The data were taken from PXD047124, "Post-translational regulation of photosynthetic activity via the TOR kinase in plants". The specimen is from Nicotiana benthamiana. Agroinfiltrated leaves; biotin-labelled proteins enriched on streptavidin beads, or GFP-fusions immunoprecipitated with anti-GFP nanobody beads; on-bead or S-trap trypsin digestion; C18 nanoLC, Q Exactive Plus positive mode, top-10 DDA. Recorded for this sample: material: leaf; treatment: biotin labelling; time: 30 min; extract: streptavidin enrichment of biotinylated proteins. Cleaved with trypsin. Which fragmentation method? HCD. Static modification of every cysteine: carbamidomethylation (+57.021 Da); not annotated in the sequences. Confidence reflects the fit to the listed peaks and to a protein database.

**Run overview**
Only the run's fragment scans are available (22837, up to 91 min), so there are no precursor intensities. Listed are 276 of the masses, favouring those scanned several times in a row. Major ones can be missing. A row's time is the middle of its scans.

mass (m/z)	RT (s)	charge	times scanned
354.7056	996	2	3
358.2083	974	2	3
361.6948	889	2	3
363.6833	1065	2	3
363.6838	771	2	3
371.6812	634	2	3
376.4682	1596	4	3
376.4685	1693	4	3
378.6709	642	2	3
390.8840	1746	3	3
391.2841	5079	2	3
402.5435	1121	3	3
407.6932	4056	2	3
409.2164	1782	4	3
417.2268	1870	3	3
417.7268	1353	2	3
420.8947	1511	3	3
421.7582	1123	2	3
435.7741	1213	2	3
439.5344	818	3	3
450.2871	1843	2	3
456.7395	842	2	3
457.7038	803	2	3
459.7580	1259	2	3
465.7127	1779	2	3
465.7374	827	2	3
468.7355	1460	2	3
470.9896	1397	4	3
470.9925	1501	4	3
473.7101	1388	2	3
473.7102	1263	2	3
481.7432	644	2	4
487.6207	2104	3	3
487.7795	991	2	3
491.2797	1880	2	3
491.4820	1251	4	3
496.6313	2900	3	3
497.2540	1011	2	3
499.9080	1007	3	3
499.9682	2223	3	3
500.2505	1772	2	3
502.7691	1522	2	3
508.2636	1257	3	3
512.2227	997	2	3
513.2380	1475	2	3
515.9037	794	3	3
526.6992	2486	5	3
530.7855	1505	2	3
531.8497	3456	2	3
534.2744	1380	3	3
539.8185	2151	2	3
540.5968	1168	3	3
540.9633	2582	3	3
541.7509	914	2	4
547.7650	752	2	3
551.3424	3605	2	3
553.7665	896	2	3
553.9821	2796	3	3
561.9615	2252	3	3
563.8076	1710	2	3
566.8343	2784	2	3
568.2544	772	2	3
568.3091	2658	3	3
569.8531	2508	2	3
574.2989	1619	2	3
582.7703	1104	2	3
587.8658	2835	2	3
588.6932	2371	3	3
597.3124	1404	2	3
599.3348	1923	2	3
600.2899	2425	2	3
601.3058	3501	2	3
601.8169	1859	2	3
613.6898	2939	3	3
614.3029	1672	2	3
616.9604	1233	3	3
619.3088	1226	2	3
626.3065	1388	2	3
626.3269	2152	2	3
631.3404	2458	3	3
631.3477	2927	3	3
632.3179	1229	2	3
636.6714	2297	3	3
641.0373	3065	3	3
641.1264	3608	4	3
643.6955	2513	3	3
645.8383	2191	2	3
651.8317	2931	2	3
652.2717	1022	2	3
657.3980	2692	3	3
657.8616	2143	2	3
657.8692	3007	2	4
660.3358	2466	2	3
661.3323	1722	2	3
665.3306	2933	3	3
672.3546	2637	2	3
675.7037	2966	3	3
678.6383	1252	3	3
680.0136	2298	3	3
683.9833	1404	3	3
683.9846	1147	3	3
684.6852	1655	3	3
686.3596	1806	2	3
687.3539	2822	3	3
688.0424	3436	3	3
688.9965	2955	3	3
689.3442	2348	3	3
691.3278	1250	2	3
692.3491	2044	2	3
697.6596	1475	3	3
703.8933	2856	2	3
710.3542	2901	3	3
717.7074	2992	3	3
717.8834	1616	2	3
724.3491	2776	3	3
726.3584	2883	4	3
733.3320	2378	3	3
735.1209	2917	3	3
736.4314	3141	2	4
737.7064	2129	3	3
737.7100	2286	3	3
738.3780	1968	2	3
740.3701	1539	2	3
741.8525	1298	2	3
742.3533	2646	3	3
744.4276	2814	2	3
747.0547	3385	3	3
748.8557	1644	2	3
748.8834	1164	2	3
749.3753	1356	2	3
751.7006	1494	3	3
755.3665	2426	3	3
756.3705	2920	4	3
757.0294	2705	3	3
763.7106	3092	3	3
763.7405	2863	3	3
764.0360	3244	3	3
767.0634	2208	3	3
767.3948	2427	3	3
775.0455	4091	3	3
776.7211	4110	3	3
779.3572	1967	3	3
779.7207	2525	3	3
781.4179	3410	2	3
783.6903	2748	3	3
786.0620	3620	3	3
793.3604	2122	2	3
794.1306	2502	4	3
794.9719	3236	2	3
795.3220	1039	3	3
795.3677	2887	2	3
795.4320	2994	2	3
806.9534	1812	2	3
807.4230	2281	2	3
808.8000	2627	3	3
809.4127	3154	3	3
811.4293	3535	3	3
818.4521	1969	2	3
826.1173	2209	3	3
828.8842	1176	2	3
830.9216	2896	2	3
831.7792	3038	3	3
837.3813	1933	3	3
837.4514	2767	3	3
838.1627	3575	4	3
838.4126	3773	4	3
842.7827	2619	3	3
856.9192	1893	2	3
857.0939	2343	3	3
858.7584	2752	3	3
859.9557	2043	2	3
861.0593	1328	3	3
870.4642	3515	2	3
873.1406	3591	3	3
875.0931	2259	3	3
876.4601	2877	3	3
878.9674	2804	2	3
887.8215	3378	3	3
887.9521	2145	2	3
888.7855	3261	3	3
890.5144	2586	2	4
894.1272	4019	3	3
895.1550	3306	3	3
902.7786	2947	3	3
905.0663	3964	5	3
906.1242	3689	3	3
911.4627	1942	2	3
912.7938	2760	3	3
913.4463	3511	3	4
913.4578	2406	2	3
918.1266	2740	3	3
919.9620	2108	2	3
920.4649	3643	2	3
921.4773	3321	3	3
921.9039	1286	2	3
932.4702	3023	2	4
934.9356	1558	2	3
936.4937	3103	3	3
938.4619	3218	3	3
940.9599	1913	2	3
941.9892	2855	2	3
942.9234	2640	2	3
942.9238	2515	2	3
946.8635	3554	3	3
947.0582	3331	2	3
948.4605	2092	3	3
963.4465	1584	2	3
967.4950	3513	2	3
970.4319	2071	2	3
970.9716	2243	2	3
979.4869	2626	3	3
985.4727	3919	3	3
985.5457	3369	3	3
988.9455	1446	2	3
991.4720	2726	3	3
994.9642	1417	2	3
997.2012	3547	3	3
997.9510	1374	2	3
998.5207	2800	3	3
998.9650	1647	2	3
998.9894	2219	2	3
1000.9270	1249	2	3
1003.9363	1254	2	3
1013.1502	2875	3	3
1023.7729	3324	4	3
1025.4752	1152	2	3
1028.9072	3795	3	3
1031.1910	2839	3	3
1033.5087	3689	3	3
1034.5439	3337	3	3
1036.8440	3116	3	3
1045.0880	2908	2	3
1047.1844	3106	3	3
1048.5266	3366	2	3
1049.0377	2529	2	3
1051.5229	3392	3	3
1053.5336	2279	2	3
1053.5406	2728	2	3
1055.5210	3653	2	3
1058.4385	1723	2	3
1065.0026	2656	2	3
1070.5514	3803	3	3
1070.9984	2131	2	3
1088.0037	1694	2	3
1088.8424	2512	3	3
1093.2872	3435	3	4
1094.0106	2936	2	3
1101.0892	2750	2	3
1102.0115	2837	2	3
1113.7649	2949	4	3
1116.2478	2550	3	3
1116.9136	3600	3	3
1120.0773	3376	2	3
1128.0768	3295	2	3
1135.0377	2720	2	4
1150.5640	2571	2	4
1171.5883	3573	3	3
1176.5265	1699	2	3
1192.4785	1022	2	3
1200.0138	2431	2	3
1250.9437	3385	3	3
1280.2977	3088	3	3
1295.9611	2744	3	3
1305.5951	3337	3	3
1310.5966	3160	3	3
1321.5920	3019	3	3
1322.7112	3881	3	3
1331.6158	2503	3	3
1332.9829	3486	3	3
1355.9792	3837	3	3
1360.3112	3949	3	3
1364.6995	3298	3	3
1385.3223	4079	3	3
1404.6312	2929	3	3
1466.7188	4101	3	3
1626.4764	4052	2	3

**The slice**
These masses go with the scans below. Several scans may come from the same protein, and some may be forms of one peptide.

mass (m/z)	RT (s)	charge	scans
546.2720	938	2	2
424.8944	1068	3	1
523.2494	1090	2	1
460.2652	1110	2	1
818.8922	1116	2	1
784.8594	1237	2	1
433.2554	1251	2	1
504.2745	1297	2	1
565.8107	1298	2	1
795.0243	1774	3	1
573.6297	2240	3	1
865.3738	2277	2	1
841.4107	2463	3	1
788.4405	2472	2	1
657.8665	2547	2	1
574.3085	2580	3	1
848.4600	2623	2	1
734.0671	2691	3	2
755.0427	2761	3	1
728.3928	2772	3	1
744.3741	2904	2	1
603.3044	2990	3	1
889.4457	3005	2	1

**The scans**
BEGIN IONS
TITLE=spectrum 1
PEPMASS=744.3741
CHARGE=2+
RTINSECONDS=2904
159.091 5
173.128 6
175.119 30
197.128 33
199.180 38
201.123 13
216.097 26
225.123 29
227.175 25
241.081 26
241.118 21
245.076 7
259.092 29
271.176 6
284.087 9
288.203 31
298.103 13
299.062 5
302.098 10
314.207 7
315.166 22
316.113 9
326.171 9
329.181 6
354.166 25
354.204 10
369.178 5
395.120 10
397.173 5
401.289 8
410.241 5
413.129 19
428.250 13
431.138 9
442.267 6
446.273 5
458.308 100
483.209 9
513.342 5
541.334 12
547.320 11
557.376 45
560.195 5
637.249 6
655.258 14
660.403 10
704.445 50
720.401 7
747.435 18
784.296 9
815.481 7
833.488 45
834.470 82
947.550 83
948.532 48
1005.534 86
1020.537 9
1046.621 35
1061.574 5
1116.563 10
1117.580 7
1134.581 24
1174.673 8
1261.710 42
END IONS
Identified fragments: 175.12 [y1], 288.20 [y2], 401.29 [y3], 458.31 [y4], 557.38 [y5], 704.45 [y6], 833.49 [y7], 1005.53 [y9], 1134.58 [y10], 225.12 [b2], 354.17 [b3], 483.21 [b4], 655.26 [b6], 784.30 [b7], 271.18 [y2-NH3], 815.48 [y7-H2O], 1116.56 [y10-H2O], 637.25 [b6-H2O], 197.13 [a2], 326.17 [a3], 241.08 [int. EE-H2O], 245.08 [int. DE], 259.09 [int. EE], 284.09 [int. EGD-H2O], 298.10 [int. EEG-H2O], 302.10 [int. EGD], 316.11 [int. EEG], 431.14 [int. EEGD]
Potential peptides:
1) [-17.0265]-QLEEGDEFVGLLR	high, 99%
From: Annexin (X511, O24131, Nicotiana tabacum)
Probable co-eluting peptide: LISQVISSLTASLR (2+), giving 227.18 [b2], 314.21 [b3], 442.27 [b4], 446.27 [y4], 541.33 [b5], 547.32 [y5], 660.40 [y6], 747.44 [y7], 834.47 [y8], 947.55 [y9], 1046.62 [y10], 1174.67 [y11], 1261.71 [y12]

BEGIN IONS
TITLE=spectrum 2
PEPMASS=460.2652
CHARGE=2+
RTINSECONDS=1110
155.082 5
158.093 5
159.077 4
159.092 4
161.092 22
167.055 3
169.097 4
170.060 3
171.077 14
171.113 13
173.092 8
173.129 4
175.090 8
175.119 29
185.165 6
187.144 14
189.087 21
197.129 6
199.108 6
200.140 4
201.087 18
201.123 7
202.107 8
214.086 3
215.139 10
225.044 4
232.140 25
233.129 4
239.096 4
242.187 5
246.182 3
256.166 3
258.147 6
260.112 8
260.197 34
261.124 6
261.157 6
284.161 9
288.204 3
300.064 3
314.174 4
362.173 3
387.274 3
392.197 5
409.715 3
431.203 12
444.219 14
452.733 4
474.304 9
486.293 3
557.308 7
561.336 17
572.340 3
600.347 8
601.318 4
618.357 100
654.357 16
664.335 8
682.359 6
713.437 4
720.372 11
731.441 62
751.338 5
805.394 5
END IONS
Identified fragments: 175.12 [y1], 387.27 [y3], 474.30 [y4], 561.34 [y5], 618.36 [y6], 731.44 [y7], 189.09 [b2], 158.09 [y1-NH3], 600.35 [y6-H2O], 713.44 [y7-H2O], 171.08 [b2-H2O], 284.16 [b3-H2O], 161.09 [a2], 171.11 [int. LG], 173.13 [int. SL-CO], 187.14 [int. TL-CO], 197.13 [int. TL-H2O], 201.12 [int. SL], 215.14 [int. TL], 258.15 [int. LGS]
Potential peptides:
1) STLGSSLVR	high, 99%
From: a variant or close relative of Respiratory burst oxidase homolog (NbrbohB, Q84KK7, Nicotiana benthamiana)

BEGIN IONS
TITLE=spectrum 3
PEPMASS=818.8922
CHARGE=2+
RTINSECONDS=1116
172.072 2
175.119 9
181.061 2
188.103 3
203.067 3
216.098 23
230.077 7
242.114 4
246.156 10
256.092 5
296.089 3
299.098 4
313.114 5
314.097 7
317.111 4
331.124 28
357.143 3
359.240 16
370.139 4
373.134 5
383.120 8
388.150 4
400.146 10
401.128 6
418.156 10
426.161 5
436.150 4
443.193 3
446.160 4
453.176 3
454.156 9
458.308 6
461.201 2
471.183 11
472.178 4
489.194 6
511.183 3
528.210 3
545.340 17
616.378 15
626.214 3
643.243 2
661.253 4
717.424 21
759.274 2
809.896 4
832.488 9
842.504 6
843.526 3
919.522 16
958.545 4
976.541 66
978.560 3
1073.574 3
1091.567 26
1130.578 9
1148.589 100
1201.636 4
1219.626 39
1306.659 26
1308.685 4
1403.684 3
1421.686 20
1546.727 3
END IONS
Identified fragments: 175.12 [y1], 246.16 [y2], 359.24 [y3], 458.31 [y4], 545.34 [y5], 616.38 [y6], 717.42 [y7], 919.52 [y9], 976.54 [y10], 1091.57 [y11], 1148.59 [y12], 1219.63 [y13], 1306.66 [y14], 1421.69 [y15], 216.10 [b2], 331.12 [b3], 418.16 [b4], 489.19 [b5], 1130.58 [y12-H2O], 1403.68 [y15-H2O], 313.11 [b3-H2O], 314.10 [b3-NH3], 400.15 [b4-H2O], 401.13 [b4-NH3], 471.18 [b5-H2O], 188.10 [a2], 461.20 [a5], 203.07 [int. DS], 230.08 [int. ND], 299.10 [int. NDS-H2O], 317.11 [int. NDS]
Potential peptides:
1) TNDSAGDGTTTASVLAR	high, 99%
From: RuBisCO large subunit-binding protein subunit alpha (LOC107826800, A0A1S4D7A4, Nicotiana tabacum)

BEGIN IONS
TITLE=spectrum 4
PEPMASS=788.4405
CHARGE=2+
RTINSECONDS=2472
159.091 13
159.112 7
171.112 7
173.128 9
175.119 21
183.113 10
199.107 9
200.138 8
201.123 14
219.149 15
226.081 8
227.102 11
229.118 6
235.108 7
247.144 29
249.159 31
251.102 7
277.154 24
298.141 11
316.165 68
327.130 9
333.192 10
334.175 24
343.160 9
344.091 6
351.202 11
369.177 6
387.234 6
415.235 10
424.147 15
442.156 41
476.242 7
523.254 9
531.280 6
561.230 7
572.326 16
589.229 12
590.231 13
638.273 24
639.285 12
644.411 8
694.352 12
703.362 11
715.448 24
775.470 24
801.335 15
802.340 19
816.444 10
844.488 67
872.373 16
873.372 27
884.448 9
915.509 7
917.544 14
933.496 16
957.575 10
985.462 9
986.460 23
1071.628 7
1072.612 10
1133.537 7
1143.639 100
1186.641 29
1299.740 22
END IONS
Identified fragments: 175.12 [y1], 644.41 [y6], 715.45 [y7], 844.49 [y8], 957.58 [y9], 1071.63 [y10], 1186.64 [y11], 1299.74 [y12], 277.15 [b2], 249.16 [a2], 343.16 [int. LDN]
Potential peptides:
1) IYLDNIEASVAVLR	high, 99%
From: Uncharacterized protein LOC104230414 (LOC104230414, A0A1U7X4X5, Nicotiana sylvestris)

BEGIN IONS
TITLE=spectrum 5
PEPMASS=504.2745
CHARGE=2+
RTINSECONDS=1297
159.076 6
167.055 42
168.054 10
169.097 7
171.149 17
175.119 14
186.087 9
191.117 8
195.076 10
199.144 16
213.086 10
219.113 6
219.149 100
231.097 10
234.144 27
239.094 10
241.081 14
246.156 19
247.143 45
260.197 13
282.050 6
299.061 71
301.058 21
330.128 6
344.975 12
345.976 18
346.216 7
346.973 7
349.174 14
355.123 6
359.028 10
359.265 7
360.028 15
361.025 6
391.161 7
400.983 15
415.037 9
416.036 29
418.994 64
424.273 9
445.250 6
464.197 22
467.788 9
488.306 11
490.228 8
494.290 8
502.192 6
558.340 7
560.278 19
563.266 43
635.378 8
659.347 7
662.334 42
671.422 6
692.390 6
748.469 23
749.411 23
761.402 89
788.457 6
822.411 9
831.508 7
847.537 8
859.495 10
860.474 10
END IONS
Identified fragments: 234.14 [y2], 349.17 [y3], 464.20 [y4], 563.27 [y5], 662.33 [y6], 761.40 [y7], 860.47 [y8], 247.14 [b2], 219.15 [a2], 330.13 [int. VDD]
Potential peptides:
1) FVVVVDDSK	high, 99%
From: ribose-5-phosphate isomerase (LOC104221680, A0A1U7VT74, Nicotiana sylvestris)

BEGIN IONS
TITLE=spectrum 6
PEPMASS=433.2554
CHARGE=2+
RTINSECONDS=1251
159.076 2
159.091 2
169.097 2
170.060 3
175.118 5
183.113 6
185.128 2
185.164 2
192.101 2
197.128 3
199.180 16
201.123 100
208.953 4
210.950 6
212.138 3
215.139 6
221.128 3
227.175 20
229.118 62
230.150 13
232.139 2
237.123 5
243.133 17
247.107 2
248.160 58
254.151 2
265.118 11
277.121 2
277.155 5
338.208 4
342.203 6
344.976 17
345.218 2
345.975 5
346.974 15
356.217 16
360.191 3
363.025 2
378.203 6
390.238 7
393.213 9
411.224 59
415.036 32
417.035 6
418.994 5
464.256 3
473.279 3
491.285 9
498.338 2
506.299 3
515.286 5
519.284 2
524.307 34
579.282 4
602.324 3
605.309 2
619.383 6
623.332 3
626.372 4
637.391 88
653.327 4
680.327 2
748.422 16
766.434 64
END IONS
Identified fragments: 248.16 [y2], 411.22 [y3], 524.31 [y4], 637.39 [y5], 766.43 [y6], 229.12 [b2], 342.20 [b3], 230.15 [y2-H2O], 393.21 [y3-H2O], 506.30 [y4-H2O], 619.38 [y5-H2O], 748.42 [y6-H2O], 201.12 [a2], 199.18 [int. LL-CO], 215.14 [int. EL-CO], 227.18 [int. LL], 237.12 [int. YT-CO], 243.13 [int. EL], 247.11 [int. YT-H2O], 265.12 [int. YT], 277.16 [int. LY], 338.21 [int. ELL-H2O], 356.22 [int. ELL], 360.19 [int. LYT-H2O], 378.20 [int. LYT], 390.24 [int. LLY], 491.29 [int. LLYT], 519.28 [int. ELLY]
Potential peptides:
1) VELLYTK	high, 99%
From: ATP synthase gamma chain, chloroplastic (ATPC, P29790, Nicotiana tabacum)

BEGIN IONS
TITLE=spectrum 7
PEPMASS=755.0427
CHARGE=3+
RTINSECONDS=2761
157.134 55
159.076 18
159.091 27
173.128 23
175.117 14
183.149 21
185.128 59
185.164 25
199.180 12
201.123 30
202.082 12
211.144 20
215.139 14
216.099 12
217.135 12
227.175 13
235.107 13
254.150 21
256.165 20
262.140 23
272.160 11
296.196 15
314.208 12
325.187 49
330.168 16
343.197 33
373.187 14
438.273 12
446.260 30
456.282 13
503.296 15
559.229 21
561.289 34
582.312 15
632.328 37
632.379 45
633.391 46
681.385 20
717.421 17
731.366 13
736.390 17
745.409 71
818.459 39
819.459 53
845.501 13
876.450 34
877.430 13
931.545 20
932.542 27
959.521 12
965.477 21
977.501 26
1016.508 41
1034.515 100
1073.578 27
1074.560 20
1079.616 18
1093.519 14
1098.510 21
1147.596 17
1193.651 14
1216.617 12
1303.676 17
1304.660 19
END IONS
Identified fragments: 262.14 [y2], 446.26 [y4], 561.29 [y5], 632.33 [y6], 745.41 [y7], 876.45 [y8], 977.50 [y9], 1034.52 [y10], 1147.60 [y11], 731.37 [y22^3], 185.13 [b2], 256.17 [b3], 343.20 [b4], 456.28 [b5], 1016.51 [y10-H2O], 1216.62 [y12-H2O], 325.19 [b4-H2O], 438.27 [b5-H2O], 1098.51 [b12-H2O], 157.13 [a2], 159.08 [int. AS], 173.13 [int. SI-CO], 201.12 [int. SI], 216.10 [int. SAG], 254.15 [int. IAS-H2O], 272.16 [int. IAS], 330.17 [int. ESI]
Potential peptides:
1) AIASISAGNDESIGTMIADAIDK	high, 99%
From: RuBisCO large subunit-binding protein subunit alpha (LOC107826800, A0A1S4D7A4, Nicotiana tabacum)

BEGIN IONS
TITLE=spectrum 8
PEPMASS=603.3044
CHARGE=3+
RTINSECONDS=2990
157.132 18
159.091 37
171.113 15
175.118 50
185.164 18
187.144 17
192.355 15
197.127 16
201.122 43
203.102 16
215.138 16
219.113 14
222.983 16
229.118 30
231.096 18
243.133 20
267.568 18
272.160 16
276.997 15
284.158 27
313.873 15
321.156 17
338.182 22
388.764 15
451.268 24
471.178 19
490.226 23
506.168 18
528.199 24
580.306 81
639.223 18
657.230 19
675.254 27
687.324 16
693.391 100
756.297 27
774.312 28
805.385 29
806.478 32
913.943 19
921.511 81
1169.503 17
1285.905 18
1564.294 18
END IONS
Identified fragments: 175.12 [y1], 338.18 [y2], 451.27 [y3], 580.31 [y4], 693.39 [y5], 806.48 [y6], 921.51 [y7], 675.25 [b6], 774.31 [b7], 321.16 [y2-NH3], 528.20 [b5-H2O], 657.23 [b6-H2O], 756.30 [b7-H2O], 231.10 [a2], 201.12 [int. EV-CO], 215.14 [int. LE-CO], 229.12 [int. EV], 243.13 [int. LE]
Potential peptides:
1) EEADTEVLDILELYR	high, 99%
From: proline--tRNA ligase (LOC104226125, A0A1U7WCD8, Nicotiana sylvestris)

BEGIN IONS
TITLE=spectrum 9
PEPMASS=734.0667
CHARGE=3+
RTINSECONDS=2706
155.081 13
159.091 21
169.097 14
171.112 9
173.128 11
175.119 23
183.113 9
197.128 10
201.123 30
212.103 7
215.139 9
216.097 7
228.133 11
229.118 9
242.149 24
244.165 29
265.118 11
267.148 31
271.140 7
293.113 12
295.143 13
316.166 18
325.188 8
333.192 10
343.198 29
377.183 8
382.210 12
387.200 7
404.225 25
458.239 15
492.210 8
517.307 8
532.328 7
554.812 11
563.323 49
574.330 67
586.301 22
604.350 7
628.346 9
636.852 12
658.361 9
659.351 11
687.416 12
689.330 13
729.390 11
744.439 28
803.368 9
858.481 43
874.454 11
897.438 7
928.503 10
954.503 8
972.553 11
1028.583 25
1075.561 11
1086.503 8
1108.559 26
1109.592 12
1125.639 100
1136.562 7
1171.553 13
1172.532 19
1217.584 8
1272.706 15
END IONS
Identified fragments: 175.12 [y1], 404.23 [y4], 517.31 [y5], 574.33 [y6], 687.42 [y7], 744.44 [y8], 858.48 [y9], 1028.58 [y11], 1125.64 [y12], 563.32 [y12^2], 1272.71 [y13], 636.85 [y13^2], 242.15 [b3], 343.20 [b4], 658.36 [b7], 729.39 [b8], 1075.56 [b11], 387.20 [y4-NH3], 554.81 [y12-NH3^2], 628.35 [y13-NH3^2], 325.19 [b4-H2O], 155.08 [int. PG], 169.10 [int. PA], 171.11 [int. AV], 173.13 [int. VT-CO], 183.11 [int. VT-H2O], 201.12 [int. VT], 228.13 [int. LN], 271.14 [int. AAQ], 316.17 [int. PAF], 382.21 [int. PGLN], 458.24 [int. PAFAA], 586.30 [int. PAFAAQ]
Potential peptides:
1) AAVTPAFAAQFPGLNGLGLSAAR	high, 99%
From: Germin-like protein (LOC104212873, A0A1U7VE07, Nicotiana sylvestris)

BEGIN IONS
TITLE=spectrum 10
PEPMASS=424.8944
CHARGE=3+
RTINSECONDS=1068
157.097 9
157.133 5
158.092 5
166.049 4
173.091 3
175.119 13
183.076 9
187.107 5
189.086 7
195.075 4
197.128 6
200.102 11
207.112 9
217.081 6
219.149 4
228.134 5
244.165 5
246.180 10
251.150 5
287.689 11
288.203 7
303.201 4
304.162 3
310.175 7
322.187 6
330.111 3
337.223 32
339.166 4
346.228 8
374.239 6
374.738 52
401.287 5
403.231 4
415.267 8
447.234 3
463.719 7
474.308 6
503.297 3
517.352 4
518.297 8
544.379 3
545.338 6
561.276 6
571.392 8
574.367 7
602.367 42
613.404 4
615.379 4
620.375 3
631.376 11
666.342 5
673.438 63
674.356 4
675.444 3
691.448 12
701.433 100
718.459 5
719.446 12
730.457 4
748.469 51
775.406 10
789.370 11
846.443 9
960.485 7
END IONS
Identified fragments: 310.18 [y2], 447.23 [y3], 561.28 [y4], 674.36 [y5], 775.41 [y6], 846.44 [y7], 960.49 [y8], 200.10 [b2], 183.08 [b2-NH3]
Potential peptides:
1) AQINATLNHYK	fairly high, 90%
From: Annexin (X511, O24131, Nicotiana tabacum)

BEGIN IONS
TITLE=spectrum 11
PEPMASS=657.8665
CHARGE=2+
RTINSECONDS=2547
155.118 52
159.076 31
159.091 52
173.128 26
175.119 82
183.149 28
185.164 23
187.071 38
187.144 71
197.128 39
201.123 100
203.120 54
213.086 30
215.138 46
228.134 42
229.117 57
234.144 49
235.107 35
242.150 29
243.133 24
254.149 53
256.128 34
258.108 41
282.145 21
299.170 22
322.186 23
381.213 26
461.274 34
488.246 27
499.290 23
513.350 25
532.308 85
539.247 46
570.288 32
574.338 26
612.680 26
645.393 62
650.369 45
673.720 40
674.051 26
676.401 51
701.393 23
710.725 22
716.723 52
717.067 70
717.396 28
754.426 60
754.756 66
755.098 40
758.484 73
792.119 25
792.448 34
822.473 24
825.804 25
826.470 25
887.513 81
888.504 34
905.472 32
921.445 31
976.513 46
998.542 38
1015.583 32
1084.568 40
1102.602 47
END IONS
Identified fragments: 234.14 [y2], 461.27 [y4], 532.31 [y5], 645.39 [y6], 758.48 [y7], 887.51 [y8], 1015.58 [y9], 187.07 [b2], 998.54 [y9-NH3], 499.29 [y9-H2O^2], 282.15 [b3-H2O], 539.25 [b5-H2O], 159.08 [a2], 299.17 [int. GIQ]
Potential peptides:
1) EGIQELIANLSK	high, 99%
From: Mitochondrial proton/calcium exchanger protein (LOC104214144, A0A1U7V1F4, Nicotiana sylvestris)

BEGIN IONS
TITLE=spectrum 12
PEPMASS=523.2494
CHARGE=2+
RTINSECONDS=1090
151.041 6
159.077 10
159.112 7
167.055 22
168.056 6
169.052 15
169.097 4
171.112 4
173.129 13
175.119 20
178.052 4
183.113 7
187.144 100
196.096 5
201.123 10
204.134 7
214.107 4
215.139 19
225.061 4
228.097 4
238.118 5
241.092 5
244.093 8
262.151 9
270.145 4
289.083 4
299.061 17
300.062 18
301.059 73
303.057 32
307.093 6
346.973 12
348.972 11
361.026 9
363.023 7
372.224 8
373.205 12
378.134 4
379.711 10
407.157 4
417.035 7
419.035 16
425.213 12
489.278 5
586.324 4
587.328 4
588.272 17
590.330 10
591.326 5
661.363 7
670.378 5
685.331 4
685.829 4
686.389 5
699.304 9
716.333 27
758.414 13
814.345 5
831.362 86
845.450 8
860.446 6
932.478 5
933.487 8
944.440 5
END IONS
Identified fragments: 175.12 [y1], 262.15 [y2], 425.21 [y3], 588.27 [y4], 716.33 [y5], 831.36 [y6], 944.44 [y7], 215.14 [b2], 699.30 [y5-NH3], 187.14 [a2], 407.16 [int. DQY]
Potential peptides:
1) TLDQYYSR	high, 99%
From: Vacuolar proton pump subunit B (LOC107805728, A0A1S4B8V7, Nicotiana tabacum)

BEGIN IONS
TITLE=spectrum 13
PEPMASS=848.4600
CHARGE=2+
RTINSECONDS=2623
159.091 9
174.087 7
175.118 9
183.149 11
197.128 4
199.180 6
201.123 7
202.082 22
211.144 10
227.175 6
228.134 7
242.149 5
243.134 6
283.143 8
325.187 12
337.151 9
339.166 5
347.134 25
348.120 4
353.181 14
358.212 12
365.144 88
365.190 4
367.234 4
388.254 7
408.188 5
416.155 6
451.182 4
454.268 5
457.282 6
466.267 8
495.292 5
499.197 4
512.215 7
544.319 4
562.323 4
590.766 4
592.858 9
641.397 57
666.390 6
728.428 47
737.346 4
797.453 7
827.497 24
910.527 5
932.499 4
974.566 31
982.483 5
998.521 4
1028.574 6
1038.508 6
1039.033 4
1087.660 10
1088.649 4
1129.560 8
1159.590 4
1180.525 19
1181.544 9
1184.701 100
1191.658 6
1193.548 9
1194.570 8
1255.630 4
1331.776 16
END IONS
Identified fragments: 388.25 [y3], 641.40 [y6], 728.43 [y7], 827.50 [y8], 974.57 [y9], 1087.66 [y10], 1184.70 [y11], 592.86 [y11^2], 1331.78 [y12], 666.39 [y12^2], 202.08 [b2], 365.14 [b3], 512.22 [b4], 347.13 [b3-H2O], 348.12 [b3-NH3], 174.09 [a2], 337.15 [a3], 183.15 [int. PL-CO], 211.14 [int. PL], 242.15 [int. LQ], 358.21 [int. FPL], 367.23 [int. PGVL], 408.19 [int. YFP], 457.28 [int. PLFV], 495.29 [int. PGVLQ]
Potential peptides:
1) NSYFPLFVSPGVLQK	high, 99%
From: proline--tRNA ligase (LOC104226125, A0A1U7WCD8, Nicotiana sylvestris)

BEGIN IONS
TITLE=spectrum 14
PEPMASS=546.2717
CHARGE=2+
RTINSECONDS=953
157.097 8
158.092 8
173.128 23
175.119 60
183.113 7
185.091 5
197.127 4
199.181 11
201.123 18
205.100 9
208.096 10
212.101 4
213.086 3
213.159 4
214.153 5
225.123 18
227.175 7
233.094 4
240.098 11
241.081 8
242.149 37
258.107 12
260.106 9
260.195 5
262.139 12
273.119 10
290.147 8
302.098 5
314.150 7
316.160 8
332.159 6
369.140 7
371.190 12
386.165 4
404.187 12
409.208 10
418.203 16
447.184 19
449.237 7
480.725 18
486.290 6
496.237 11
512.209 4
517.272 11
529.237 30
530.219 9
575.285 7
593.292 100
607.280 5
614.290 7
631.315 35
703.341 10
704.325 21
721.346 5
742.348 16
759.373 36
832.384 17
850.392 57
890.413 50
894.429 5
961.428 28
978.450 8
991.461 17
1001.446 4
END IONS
Identified fragments: 262.14 [y2], 409.21 [y3], 496.24 [y4], 593.29 [y5], 721.35 [y6], 850.39 [y7], 978.45 [y8], 242.15 [b2], 371.19 [b3], 575.29 [y5-H2O], 703.34 [y6-H2O], 704.33 [y6-NH3], 832.38 [y7-H2O], 961.43 [y8-NH3], 480.73 [y8-H2O^2], 225.12 [b2-NH3], 214.15 [a2], 314.15 [int. PSF-H2O], 332.16 [int. PSF], 386.17 [int. QEQ], 447.18 [int. PSFD]
Potential peptides:
1) LQEQPSFDK	high, 99%
From: Translationally-controlled tumor protein homolog (TCTP, Q9XHL7, Nicotiana tabacum)
Probable co-eluting peptide: VTMQNLNDR (2+), giving 175.12 [y1], 201.12 [b2], 290.15 [y2], 404.19 [y3], 517.27 [y4], 631.32 [y5], 759.37 [y6], 890.41 [y7], 991.46 [y8]

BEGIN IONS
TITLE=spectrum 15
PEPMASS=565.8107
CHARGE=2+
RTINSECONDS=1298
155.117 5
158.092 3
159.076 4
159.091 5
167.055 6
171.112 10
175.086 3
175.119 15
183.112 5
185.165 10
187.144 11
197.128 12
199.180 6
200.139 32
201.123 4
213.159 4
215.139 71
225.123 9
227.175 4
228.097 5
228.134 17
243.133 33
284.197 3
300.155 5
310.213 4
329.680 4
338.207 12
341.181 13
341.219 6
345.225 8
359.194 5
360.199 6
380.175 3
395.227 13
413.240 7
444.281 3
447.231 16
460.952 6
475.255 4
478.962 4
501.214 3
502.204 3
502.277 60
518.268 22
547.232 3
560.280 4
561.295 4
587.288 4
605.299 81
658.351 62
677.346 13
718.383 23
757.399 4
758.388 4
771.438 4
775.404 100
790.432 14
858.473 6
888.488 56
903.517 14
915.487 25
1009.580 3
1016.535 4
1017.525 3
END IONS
Identified fragments: 175.12 [y1], 360.20 [y3], 447.23 [y4], 518.27 [y5], 605.30 [y6], 718.38 [y7], 775.40 [y8], 888.49 [y9], 243.13 [b2], 413.24 [b4], 158.09 [y1-NH3], 587.29 [y6-H2O], 757.40 [y8-H2O], 225.12 [b2-H2O], 338.21 [b3-H2O], 395.23 [b4-H2O], 215.14 [a2], 159.08 [int. SA], 171.11 [int. IG], 183.11 [int. LS-H2O], 199.18 [int. II-CO], 201.12 [int. LS], 227.18 [int. II], 284.20 [int. IIG], 359.19 [int. LSAS]
Potential peptides:
1) EIIGLSASANR	high, 99%
From: Respiratory burst oxidase homolog (NbrbohB, Q84KK7, Nicotiana benthamiana)
Probable co-eluting peptide: NIIIATGSDVK (2+), giving 228.13 [b2], 341.22 [b3], 677.35 [y7], 790.43 [y8], 903.52 [y9]

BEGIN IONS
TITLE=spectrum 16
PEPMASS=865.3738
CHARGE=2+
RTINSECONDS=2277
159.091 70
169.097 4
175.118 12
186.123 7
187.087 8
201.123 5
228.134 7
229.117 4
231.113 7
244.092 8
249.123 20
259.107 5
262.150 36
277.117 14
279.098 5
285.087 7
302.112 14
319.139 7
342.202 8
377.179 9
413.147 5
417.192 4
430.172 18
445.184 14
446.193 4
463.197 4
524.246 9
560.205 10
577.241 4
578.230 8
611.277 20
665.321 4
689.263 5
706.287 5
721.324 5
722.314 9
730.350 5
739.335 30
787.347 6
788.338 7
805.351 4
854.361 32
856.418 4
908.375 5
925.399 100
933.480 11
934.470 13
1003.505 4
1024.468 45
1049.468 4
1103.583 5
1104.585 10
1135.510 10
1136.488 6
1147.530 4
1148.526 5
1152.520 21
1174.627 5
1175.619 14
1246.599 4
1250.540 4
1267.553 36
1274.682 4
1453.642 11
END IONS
Identified fragments: 175.12 [y1], 262.15 [y2], 377.18 [y3], 524.25 [y4], 611.28 [y5], 739.34 [y6], 854.36 [y7], 925.40 [y8], 1024.47 [y9], 1152.52 [y10], 1267.55 [y11], 1453.64 [y12], 277.12 [b2], 463.20 [b3], 706.29 [b5], 805.35 [b6], 721.32 [y6-H2O], 722.31 [y6-NH3], 908.38 [y8-NH3], 1135.51 [y10-NH3], 259.11 [b2-H2O], 445.18 [b3-H2O], 689.26 [b5-NH3], 787.35 [b6-H2O], 249.12 [a2], 228.13 [int. QV], 244.09 [int. DQ], 302.11 [int. WD], 430.17 [int. WDQ], 577.24 [int. FWDQ], 159.09 [Imm-W]
Potential peptides:
1) EFWDQVADQSFDSR	high, 99%
From: Respiratory burst oxidase homolog (NbrbohB, Q84KK7, Nicotiana benthamiana)

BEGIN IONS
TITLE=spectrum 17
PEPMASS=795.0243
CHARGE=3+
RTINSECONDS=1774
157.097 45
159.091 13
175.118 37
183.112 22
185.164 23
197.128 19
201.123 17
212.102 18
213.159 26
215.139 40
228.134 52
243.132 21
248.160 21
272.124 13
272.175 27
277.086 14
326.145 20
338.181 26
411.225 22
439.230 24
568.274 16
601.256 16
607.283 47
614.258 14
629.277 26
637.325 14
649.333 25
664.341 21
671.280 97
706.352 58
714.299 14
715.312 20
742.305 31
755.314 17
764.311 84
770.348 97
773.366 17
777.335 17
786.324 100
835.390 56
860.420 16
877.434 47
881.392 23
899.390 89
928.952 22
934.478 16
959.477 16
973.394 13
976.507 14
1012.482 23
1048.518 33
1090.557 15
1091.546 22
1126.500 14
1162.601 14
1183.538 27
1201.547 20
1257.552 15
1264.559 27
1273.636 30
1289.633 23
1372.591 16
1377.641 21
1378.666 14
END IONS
Identified fragments: 175.12 [y1], 338.18 [y2], 614.26 [y4], 671.28 [y5], 770.35 [y6], 899.39 [y7], 1012.48 [y8], 1183.54 [y10], 157.10 [b2], 228.13 [b3], 439.23 [b5], 607.28 [y5-CH4SO], 706.35 [y6-CH4SO], 835.39 [y7-CH4SO], 786.32 [y13-NH3^2], 649.33 [b7-NH3], 326.15 [int. PNN], 568.27 [int. PNNIE]
Potential peptides:
1) GVAPNNIEM[+15.9949]EEGNLEVGM[+15.9949]EYR	high, 99%
From: Vacuolar proton pump subunit B (LOC107805728, A0A1S4B8V7, Nicotiana tabacum)

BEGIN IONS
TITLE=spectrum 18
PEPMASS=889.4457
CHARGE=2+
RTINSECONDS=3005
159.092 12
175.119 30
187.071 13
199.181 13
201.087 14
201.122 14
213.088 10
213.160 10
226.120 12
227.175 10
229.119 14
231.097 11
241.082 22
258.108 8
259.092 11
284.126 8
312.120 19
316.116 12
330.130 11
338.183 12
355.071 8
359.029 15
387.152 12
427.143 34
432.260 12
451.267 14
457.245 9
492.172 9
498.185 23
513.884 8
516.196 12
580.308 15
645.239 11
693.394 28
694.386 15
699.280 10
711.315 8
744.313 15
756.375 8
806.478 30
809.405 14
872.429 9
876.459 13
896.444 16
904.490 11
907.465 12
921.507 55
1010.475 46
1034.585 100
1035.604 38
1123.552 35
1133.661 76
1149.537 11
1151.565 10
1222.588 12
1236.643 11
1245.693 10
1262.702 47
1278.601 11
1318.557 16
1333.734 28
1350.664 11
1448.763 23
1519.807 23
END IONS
Identified fragments: 175.12 [y1], 338.18 [y2], 451.27 [y3], 580.31 [y4], 693.39 [y5], 806.48 [y6], 921.51 [y7], 1034.59 [y8], 1133.66 [y9], 1262.70 [y10], 1333.73 [y11], 1448.76 [y12], 1519.81 [y13], 259.09 [b2], 330.13 [b3], 516.20 [b5], 645.24 [b6], 744.31 [b7], 904.49 [y7-NH3], 241.08 [b2-H2O], 312.12 [b3-H2O], 427.14 [b4-H2O], 498.19 [b5-H2O], 231.10 [a2], 187.07 [int. AD], 199.18 [int. IL-CO], 201.09 [int. EA], 201.12 [int. EV-CO], 213.16 [int. VL], 227.18 [int. IL], 229.12 [int. EV], 258.11 [int. ADA], 316.12 [int. EAD], 387.15 [int. EADA]
Potential peptides:
1) EEADAEVLDILELYR	high, 99%
From: a variant or close relative of proline--tRNA ligase (LOC104226125, A0A1U7WCD8, Nicotiana sylvestris)

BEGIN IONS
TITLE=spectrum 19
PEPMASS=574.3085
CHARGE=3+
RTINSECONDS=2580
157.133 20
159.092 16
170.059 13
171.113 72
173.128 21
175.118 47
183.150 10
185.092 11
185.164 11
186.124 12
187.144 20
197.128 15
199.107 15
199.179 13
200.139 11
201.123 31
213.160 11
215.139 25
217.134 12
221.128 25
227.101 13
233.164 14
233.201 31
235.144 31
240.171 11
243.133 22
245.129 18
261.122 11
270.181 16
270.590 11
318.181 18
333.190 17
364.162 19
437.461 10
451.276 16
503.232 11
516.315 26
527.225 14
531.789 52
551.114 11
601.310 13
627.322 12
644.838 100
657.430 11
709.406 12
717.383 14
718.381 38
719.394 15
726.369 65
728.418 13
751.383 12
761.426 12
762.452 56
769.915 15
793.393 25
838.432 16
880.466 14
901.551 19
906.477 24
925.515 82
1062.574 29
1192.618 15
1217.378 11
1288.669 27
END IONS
Identified fragments: 175.12 [y1], 516.32 [y4], 762.45 [y6], 925.52 [y7], 1062.57 [y8], 531.79 [y8^2], 1288.67 [y10], 644.84 [y10^2], 726.37 [y11^2], 171.11 [b2], 270.18 [b3], 364.16 [int. PEH], 527.23 [int. YPEH]
Potential peptides:
1) GLVYPEHYFVEVLR	high, 99%
From: Annexin (X511, O24131, Nicotiana tabacum)

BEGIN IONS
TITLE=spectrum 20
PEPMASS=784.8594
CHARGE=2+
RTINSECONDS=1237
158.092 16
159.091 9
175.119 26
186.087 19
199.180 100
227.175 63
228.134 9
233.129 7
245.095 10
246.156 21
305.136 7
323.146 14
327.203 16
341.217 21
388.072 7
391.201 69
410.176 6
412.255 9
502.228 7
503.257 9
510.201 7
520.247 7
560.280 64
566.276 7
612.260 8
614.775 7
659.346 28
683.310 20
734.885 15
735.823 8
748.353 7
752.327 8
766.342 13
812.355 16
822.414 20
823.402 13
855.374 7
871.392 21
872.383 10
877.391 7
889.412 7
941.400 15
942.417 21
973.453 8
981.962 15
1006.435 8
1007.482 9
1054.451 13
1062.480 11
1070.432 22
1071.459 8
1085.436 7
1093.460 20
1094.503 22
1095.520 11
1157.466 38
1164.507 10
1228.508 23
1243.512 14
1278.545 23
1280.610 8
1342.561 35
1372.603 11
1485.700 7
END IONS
Identified fragments: 391.20 [y3], 520.25 [y4], 683.31 [y5], 812.36 [y6], 941.40 [y7], 1070.43 [y8], 1157.47 [y9], 1228.51 [y10], 1342.56 [y11], 227.18 [b2], 341.22 [b3], 412.26 [b4], 327.20 [y3-CH4SO], 502.23 [y4-H2O], 748.35 [y6-CH4SO], 877.39 [y7-CH4SO], 1006.44 [y8-CH4SO], 1164.51 [y10-CH4SO], 1278.55 [y11-CH4SO], 199.18 [a2], 158.09 [int. NA-CO], 186.09 [int. NA], 228.13 [int. LN], 245.10 [int. PM[+15.9949]]
Potential peptides:
1) LLNASEEEYEPM[+15.9949]K	high, 99%
From: Respiratory burst oxidase homolog (NbrbohB, Q84KK7, Nicotiana benthamiana)
Probable co-eluting peptide: LLEGEDAHLSSQQASGQSYSSR (3+), giving 175.12 [y1], 871.39 [y8], 1280.61 [b12], 1372.60 [y13], 1485.70 [y14]

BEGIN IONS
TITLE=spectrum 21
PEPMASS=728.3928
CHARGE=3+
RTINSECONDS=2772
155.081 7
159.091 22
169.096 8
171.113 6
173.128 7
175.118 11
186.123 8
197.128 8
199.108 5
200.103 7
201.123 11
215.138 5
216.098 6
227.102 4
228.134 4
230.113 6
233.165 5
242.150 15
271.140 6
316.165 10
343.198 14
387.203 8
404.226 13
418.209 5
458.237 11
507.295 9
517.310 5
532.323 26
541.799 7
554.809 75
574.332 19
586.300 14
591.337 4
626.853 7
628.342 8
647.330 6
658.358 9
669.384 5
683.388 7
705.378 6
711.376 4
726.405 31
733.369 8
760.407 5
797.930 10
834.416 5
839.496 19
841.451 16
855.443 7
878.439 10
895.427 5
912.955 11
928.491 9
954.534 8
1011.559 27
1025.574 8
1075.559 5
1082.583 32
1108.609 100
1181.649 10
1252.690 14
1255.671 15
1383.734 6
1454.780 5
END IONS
Compared with scan 9, the neutral mass is about 17.02 Da lighter. Recurring here: scan 9's b3, b4, b7, b11, y1, y4, y5 and y6. Shifted by that mass, divided by the ion's charge: that scan's y9 to 841.45, y11 to 1011.56, y12 to 1108.61, y12^2 to 554.81, y13 to 1255.67.
Identified fragments: 175.12 [y1], 404.23 [y4], 517.31 [y5], 574.33 [y6], 841.45 [y9], 954.53 [y10], 1011.56 [y11], 1108.61 [y12], 554.81 [y12^2], 1255.67 [y13], 628.34 [y13^2], 1383.73 [y14], 1454.78 [y15], 242.15 [b3], 343.20 [b4], 658.36 [b7], 928.49 [b10], 1075.56 [b11], 387.20 [y4-NH3], 711.38 [b8-H2O], 155.08 [int. PG], 169.10 [int. PA], 171.11 [int. AV], 173.13 [int. VT-CO], 199.11 [int. TP], 200.10 [int. AQ], 201.12 [int. VT], 228.13 [int. GLG], 230.11 [int. SAA], 271.14 [int. AAQ], 316.17 [int. PAF], 418.21 [int. FAAQ], 458.24 [int. PAFAA], 586.30 [int. PAFAAQ]
Potential peptides:
1) AAVTPAFAAQFPGLN[-17.0265]GLGLSAAR	medium, 70%
2) something unlisted	very low, 30%
From: Germin-like protein (LOC104212873, A0A1U7VE07, Nicotiana sylvestris), if the peptide is right

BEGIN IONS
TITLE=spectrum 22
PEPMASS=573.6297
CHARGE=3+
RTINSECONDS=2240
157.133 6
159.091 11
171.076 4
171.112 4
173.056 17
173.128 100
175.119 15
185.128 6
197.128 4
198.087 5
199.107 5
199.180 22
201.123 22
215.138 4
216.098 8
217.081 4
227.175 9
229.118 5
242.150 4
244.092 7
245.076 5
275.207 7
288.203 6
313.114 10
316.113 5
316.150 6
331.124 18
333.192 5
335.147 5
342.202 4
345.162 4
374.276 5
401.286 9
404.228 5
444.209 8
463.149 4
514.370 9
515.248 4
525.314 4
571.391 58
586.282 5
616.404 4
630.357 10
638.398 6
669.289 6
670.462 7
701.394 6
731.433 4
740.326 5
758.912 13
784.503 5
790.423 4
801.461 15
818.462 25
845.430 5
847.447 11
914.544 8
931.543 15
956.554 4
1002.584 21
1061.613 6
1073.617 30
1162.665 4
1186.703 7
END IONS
Identified fragments: 525.31 [y5], 638.40 [y6], 801.46 [y7], 914.54 [y8], 1061.61 [y9], 1162.67 [y10], 630.36 [y11^2], 173.06 [b2], 244.09 [b3], 216.10 [a3]
Potential peptides:
1) DGATDPTFLYLAHGLK	fairly high, 90%
From: Translationally-controlled tumor protein homolog (TCTP, Q9XHL7, Nicotiana tabacum)

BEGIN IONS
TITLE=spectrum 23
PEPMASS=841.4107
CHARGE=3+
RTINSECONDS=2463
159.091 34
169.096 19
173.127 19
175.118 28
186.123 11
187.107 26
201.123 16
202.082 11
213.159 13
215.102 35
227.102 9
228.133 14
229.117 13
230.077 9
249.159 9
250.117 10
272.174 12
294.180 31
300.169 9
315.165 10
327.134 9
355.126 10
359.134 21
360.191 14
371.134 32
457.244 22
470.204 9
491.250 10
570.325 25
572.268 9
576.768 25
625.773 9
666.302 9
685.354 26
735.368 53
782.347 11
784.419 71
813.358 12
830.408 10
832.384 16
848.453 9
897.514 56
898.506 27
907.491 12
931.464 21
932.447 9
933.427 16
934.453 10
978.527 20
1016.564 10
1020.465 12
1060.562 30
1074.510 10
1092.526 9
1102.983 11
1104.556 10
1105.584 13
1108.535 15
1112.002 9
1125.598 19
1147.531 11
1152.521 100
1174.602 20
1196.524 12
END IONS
Identified fragments: 294.18 [y2], 457.24 [y3], 570.33 [y4], 685.35 [y5], 784.42 [y6], 897.51 [y7], 1060.56 [y8], 1174.60 [y9], 215.10 [b2], 572.27 [b6], 832.38 [b8], 931.46 [b9], 1147.53 [b11], 813.36 [b15^2], 666.30 [b13-NH3^2], 187.11 [a2], 230.08 [int. GN[+0.9840]G], 360.19 [int. PYV], 491.25 [int. YIVD]
Potential peptides:
1) VDGN[+0.9840]GKPYVTDNSNYIVDLYFK	fairly high, 95%
From: ribose-5-phosphate isomerase (LOC104221680, A0A1U7VT74, Nicotiana sylvestris)

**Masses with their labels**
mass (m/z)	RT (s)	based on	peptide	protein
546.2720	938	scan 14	LQEQPSFDK	TCTP
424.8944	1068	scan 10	AQINATLNHYK	X511
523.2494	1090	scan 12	TLDQYYSR	Vacuolar proton pump subunit B (A0A1S4B8V7)
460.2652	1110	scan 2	STLGSSLVR	a variant or close relative of NbrbohB
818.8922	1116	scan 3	TNDSAGDGTTTASVLAR	RuBisCO large subunit-binding protein subunit alpha (A0A1S4D7A4)
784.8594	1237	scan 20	LLNASEEEYEPM[+15.9949]K	NbrbohB
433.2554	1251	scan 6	VELLYTK	ATPC
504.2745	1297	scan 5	FVVVVDDSK	ribose-5-phosphate isomerase (A0A1U7VT74)
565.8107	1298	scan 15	EIIGLSASANR	NbrbohB
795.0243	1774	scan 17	GVAPNNIEM[+15.9949]EEGNLEVGM[+15.9949]EYR	Vacuolar proton pump subunit B (A0A1S4B8V7)
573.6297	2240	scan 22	DGATDPTFLYLAHGLK	TCTP
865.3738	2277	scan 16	EFWDQVADQSFDSR	NbrbohB
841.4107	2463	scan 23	VDGN[+0.9840]GKPYVTDNSNYIVDLYFK	ribose-5-phosphate isomerase (A0A1U7VT74)
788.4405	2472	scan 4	IYLDNIEASVAVLR	Uncharacterized protein LOC104230414 (A0A1U7X4X5)
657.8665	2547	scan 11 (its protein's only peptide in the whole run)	EGIQELIANLSK	Mitochondrial proton/calcium exchanger protein (A0A1U7V1F4) (rests on one peptide)
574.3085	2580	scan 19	GLVYPEHYFVEVLR	X511
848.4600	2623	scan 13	NSYFPLFVSPGVLQK	proline--tRNA ligase (A0A1U7WCD8)
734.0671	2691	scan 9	AAVTPAFAAQFPGLNGLGLSAAR	Germin-like protein (A0A1U7VE07)
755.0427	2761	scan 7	AIASISAGNDESIGTMIADAIDK	RuBisCO large subunit-binding protein subunit alpha (A0A1S4D7A4)
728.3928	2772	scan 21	AAVTPAFAAQFPGLN[-17.0265]GLGLSAAR (uncertain)	Germin-like protein (A0A1U7VE07), if the peptide is right
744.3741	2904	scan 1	[-17.0265]-QLEEGDEFVGLLR	X511
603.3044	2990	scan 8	EEADTEVLDILELYR	proline--tRNA ligase (A0A1U7WCD8)
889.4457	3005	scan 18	EEADAEVLDILELYR	a variant or close relative of proline--tRNA ligase (A0A1U7WCD8)

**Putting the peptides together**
- Scans 1, 10 and 19: 3 peptides of Annexin (X511, O24131, Nicotiana tabacum). These scans cover residues 199-209, 219-231 and 236-249 of its 314 residues.
- Scans 2, 15, 16 and 20: 4 peptides of Respiratory burst oxidase homolog (NbrbohB, Q84KK7, Nicotiana benthamiana) or of its close relatives.
- Scans 3 and 7: 2 peptides of RuBisCO large subunit-binding protein subunit alpha (LOC107826800, A0A1S4D7A4, Nicotiana tabacum). These scans cover residues 128-144 and 193-215 of its 589 residues.
- Scans 5 and 23: 2 peptides of ribose-5-phosphate isomerase (LOC104221680, A0A1U7VT74, Nicotiana sylvestris). These scans cover residues 169-177 and 220-241 of its 286 residues.
- Scans 8, 13 and 18: 3 peptides of proline--tRNA ligase (LOC104226125, A0A1U7WCD8, Nicotiana sylvestris) or of its close relatives.
- Scans 12 and 17: 2 peptides of Vacuolar proton pump subunit B (LOC107805728, A0A1S4B8V7, Nicotiana tabacum). These scans cover residues 2-22 and 477-484 of its 488 residues.
- Scans 14 and 22: 2 peptides of Translationally-controlled tumor protein homolog (TCTP, Q9XHL7, Nicotiana tabacum). These scans cover residues 76-84 and 149-164 of its 168 residues.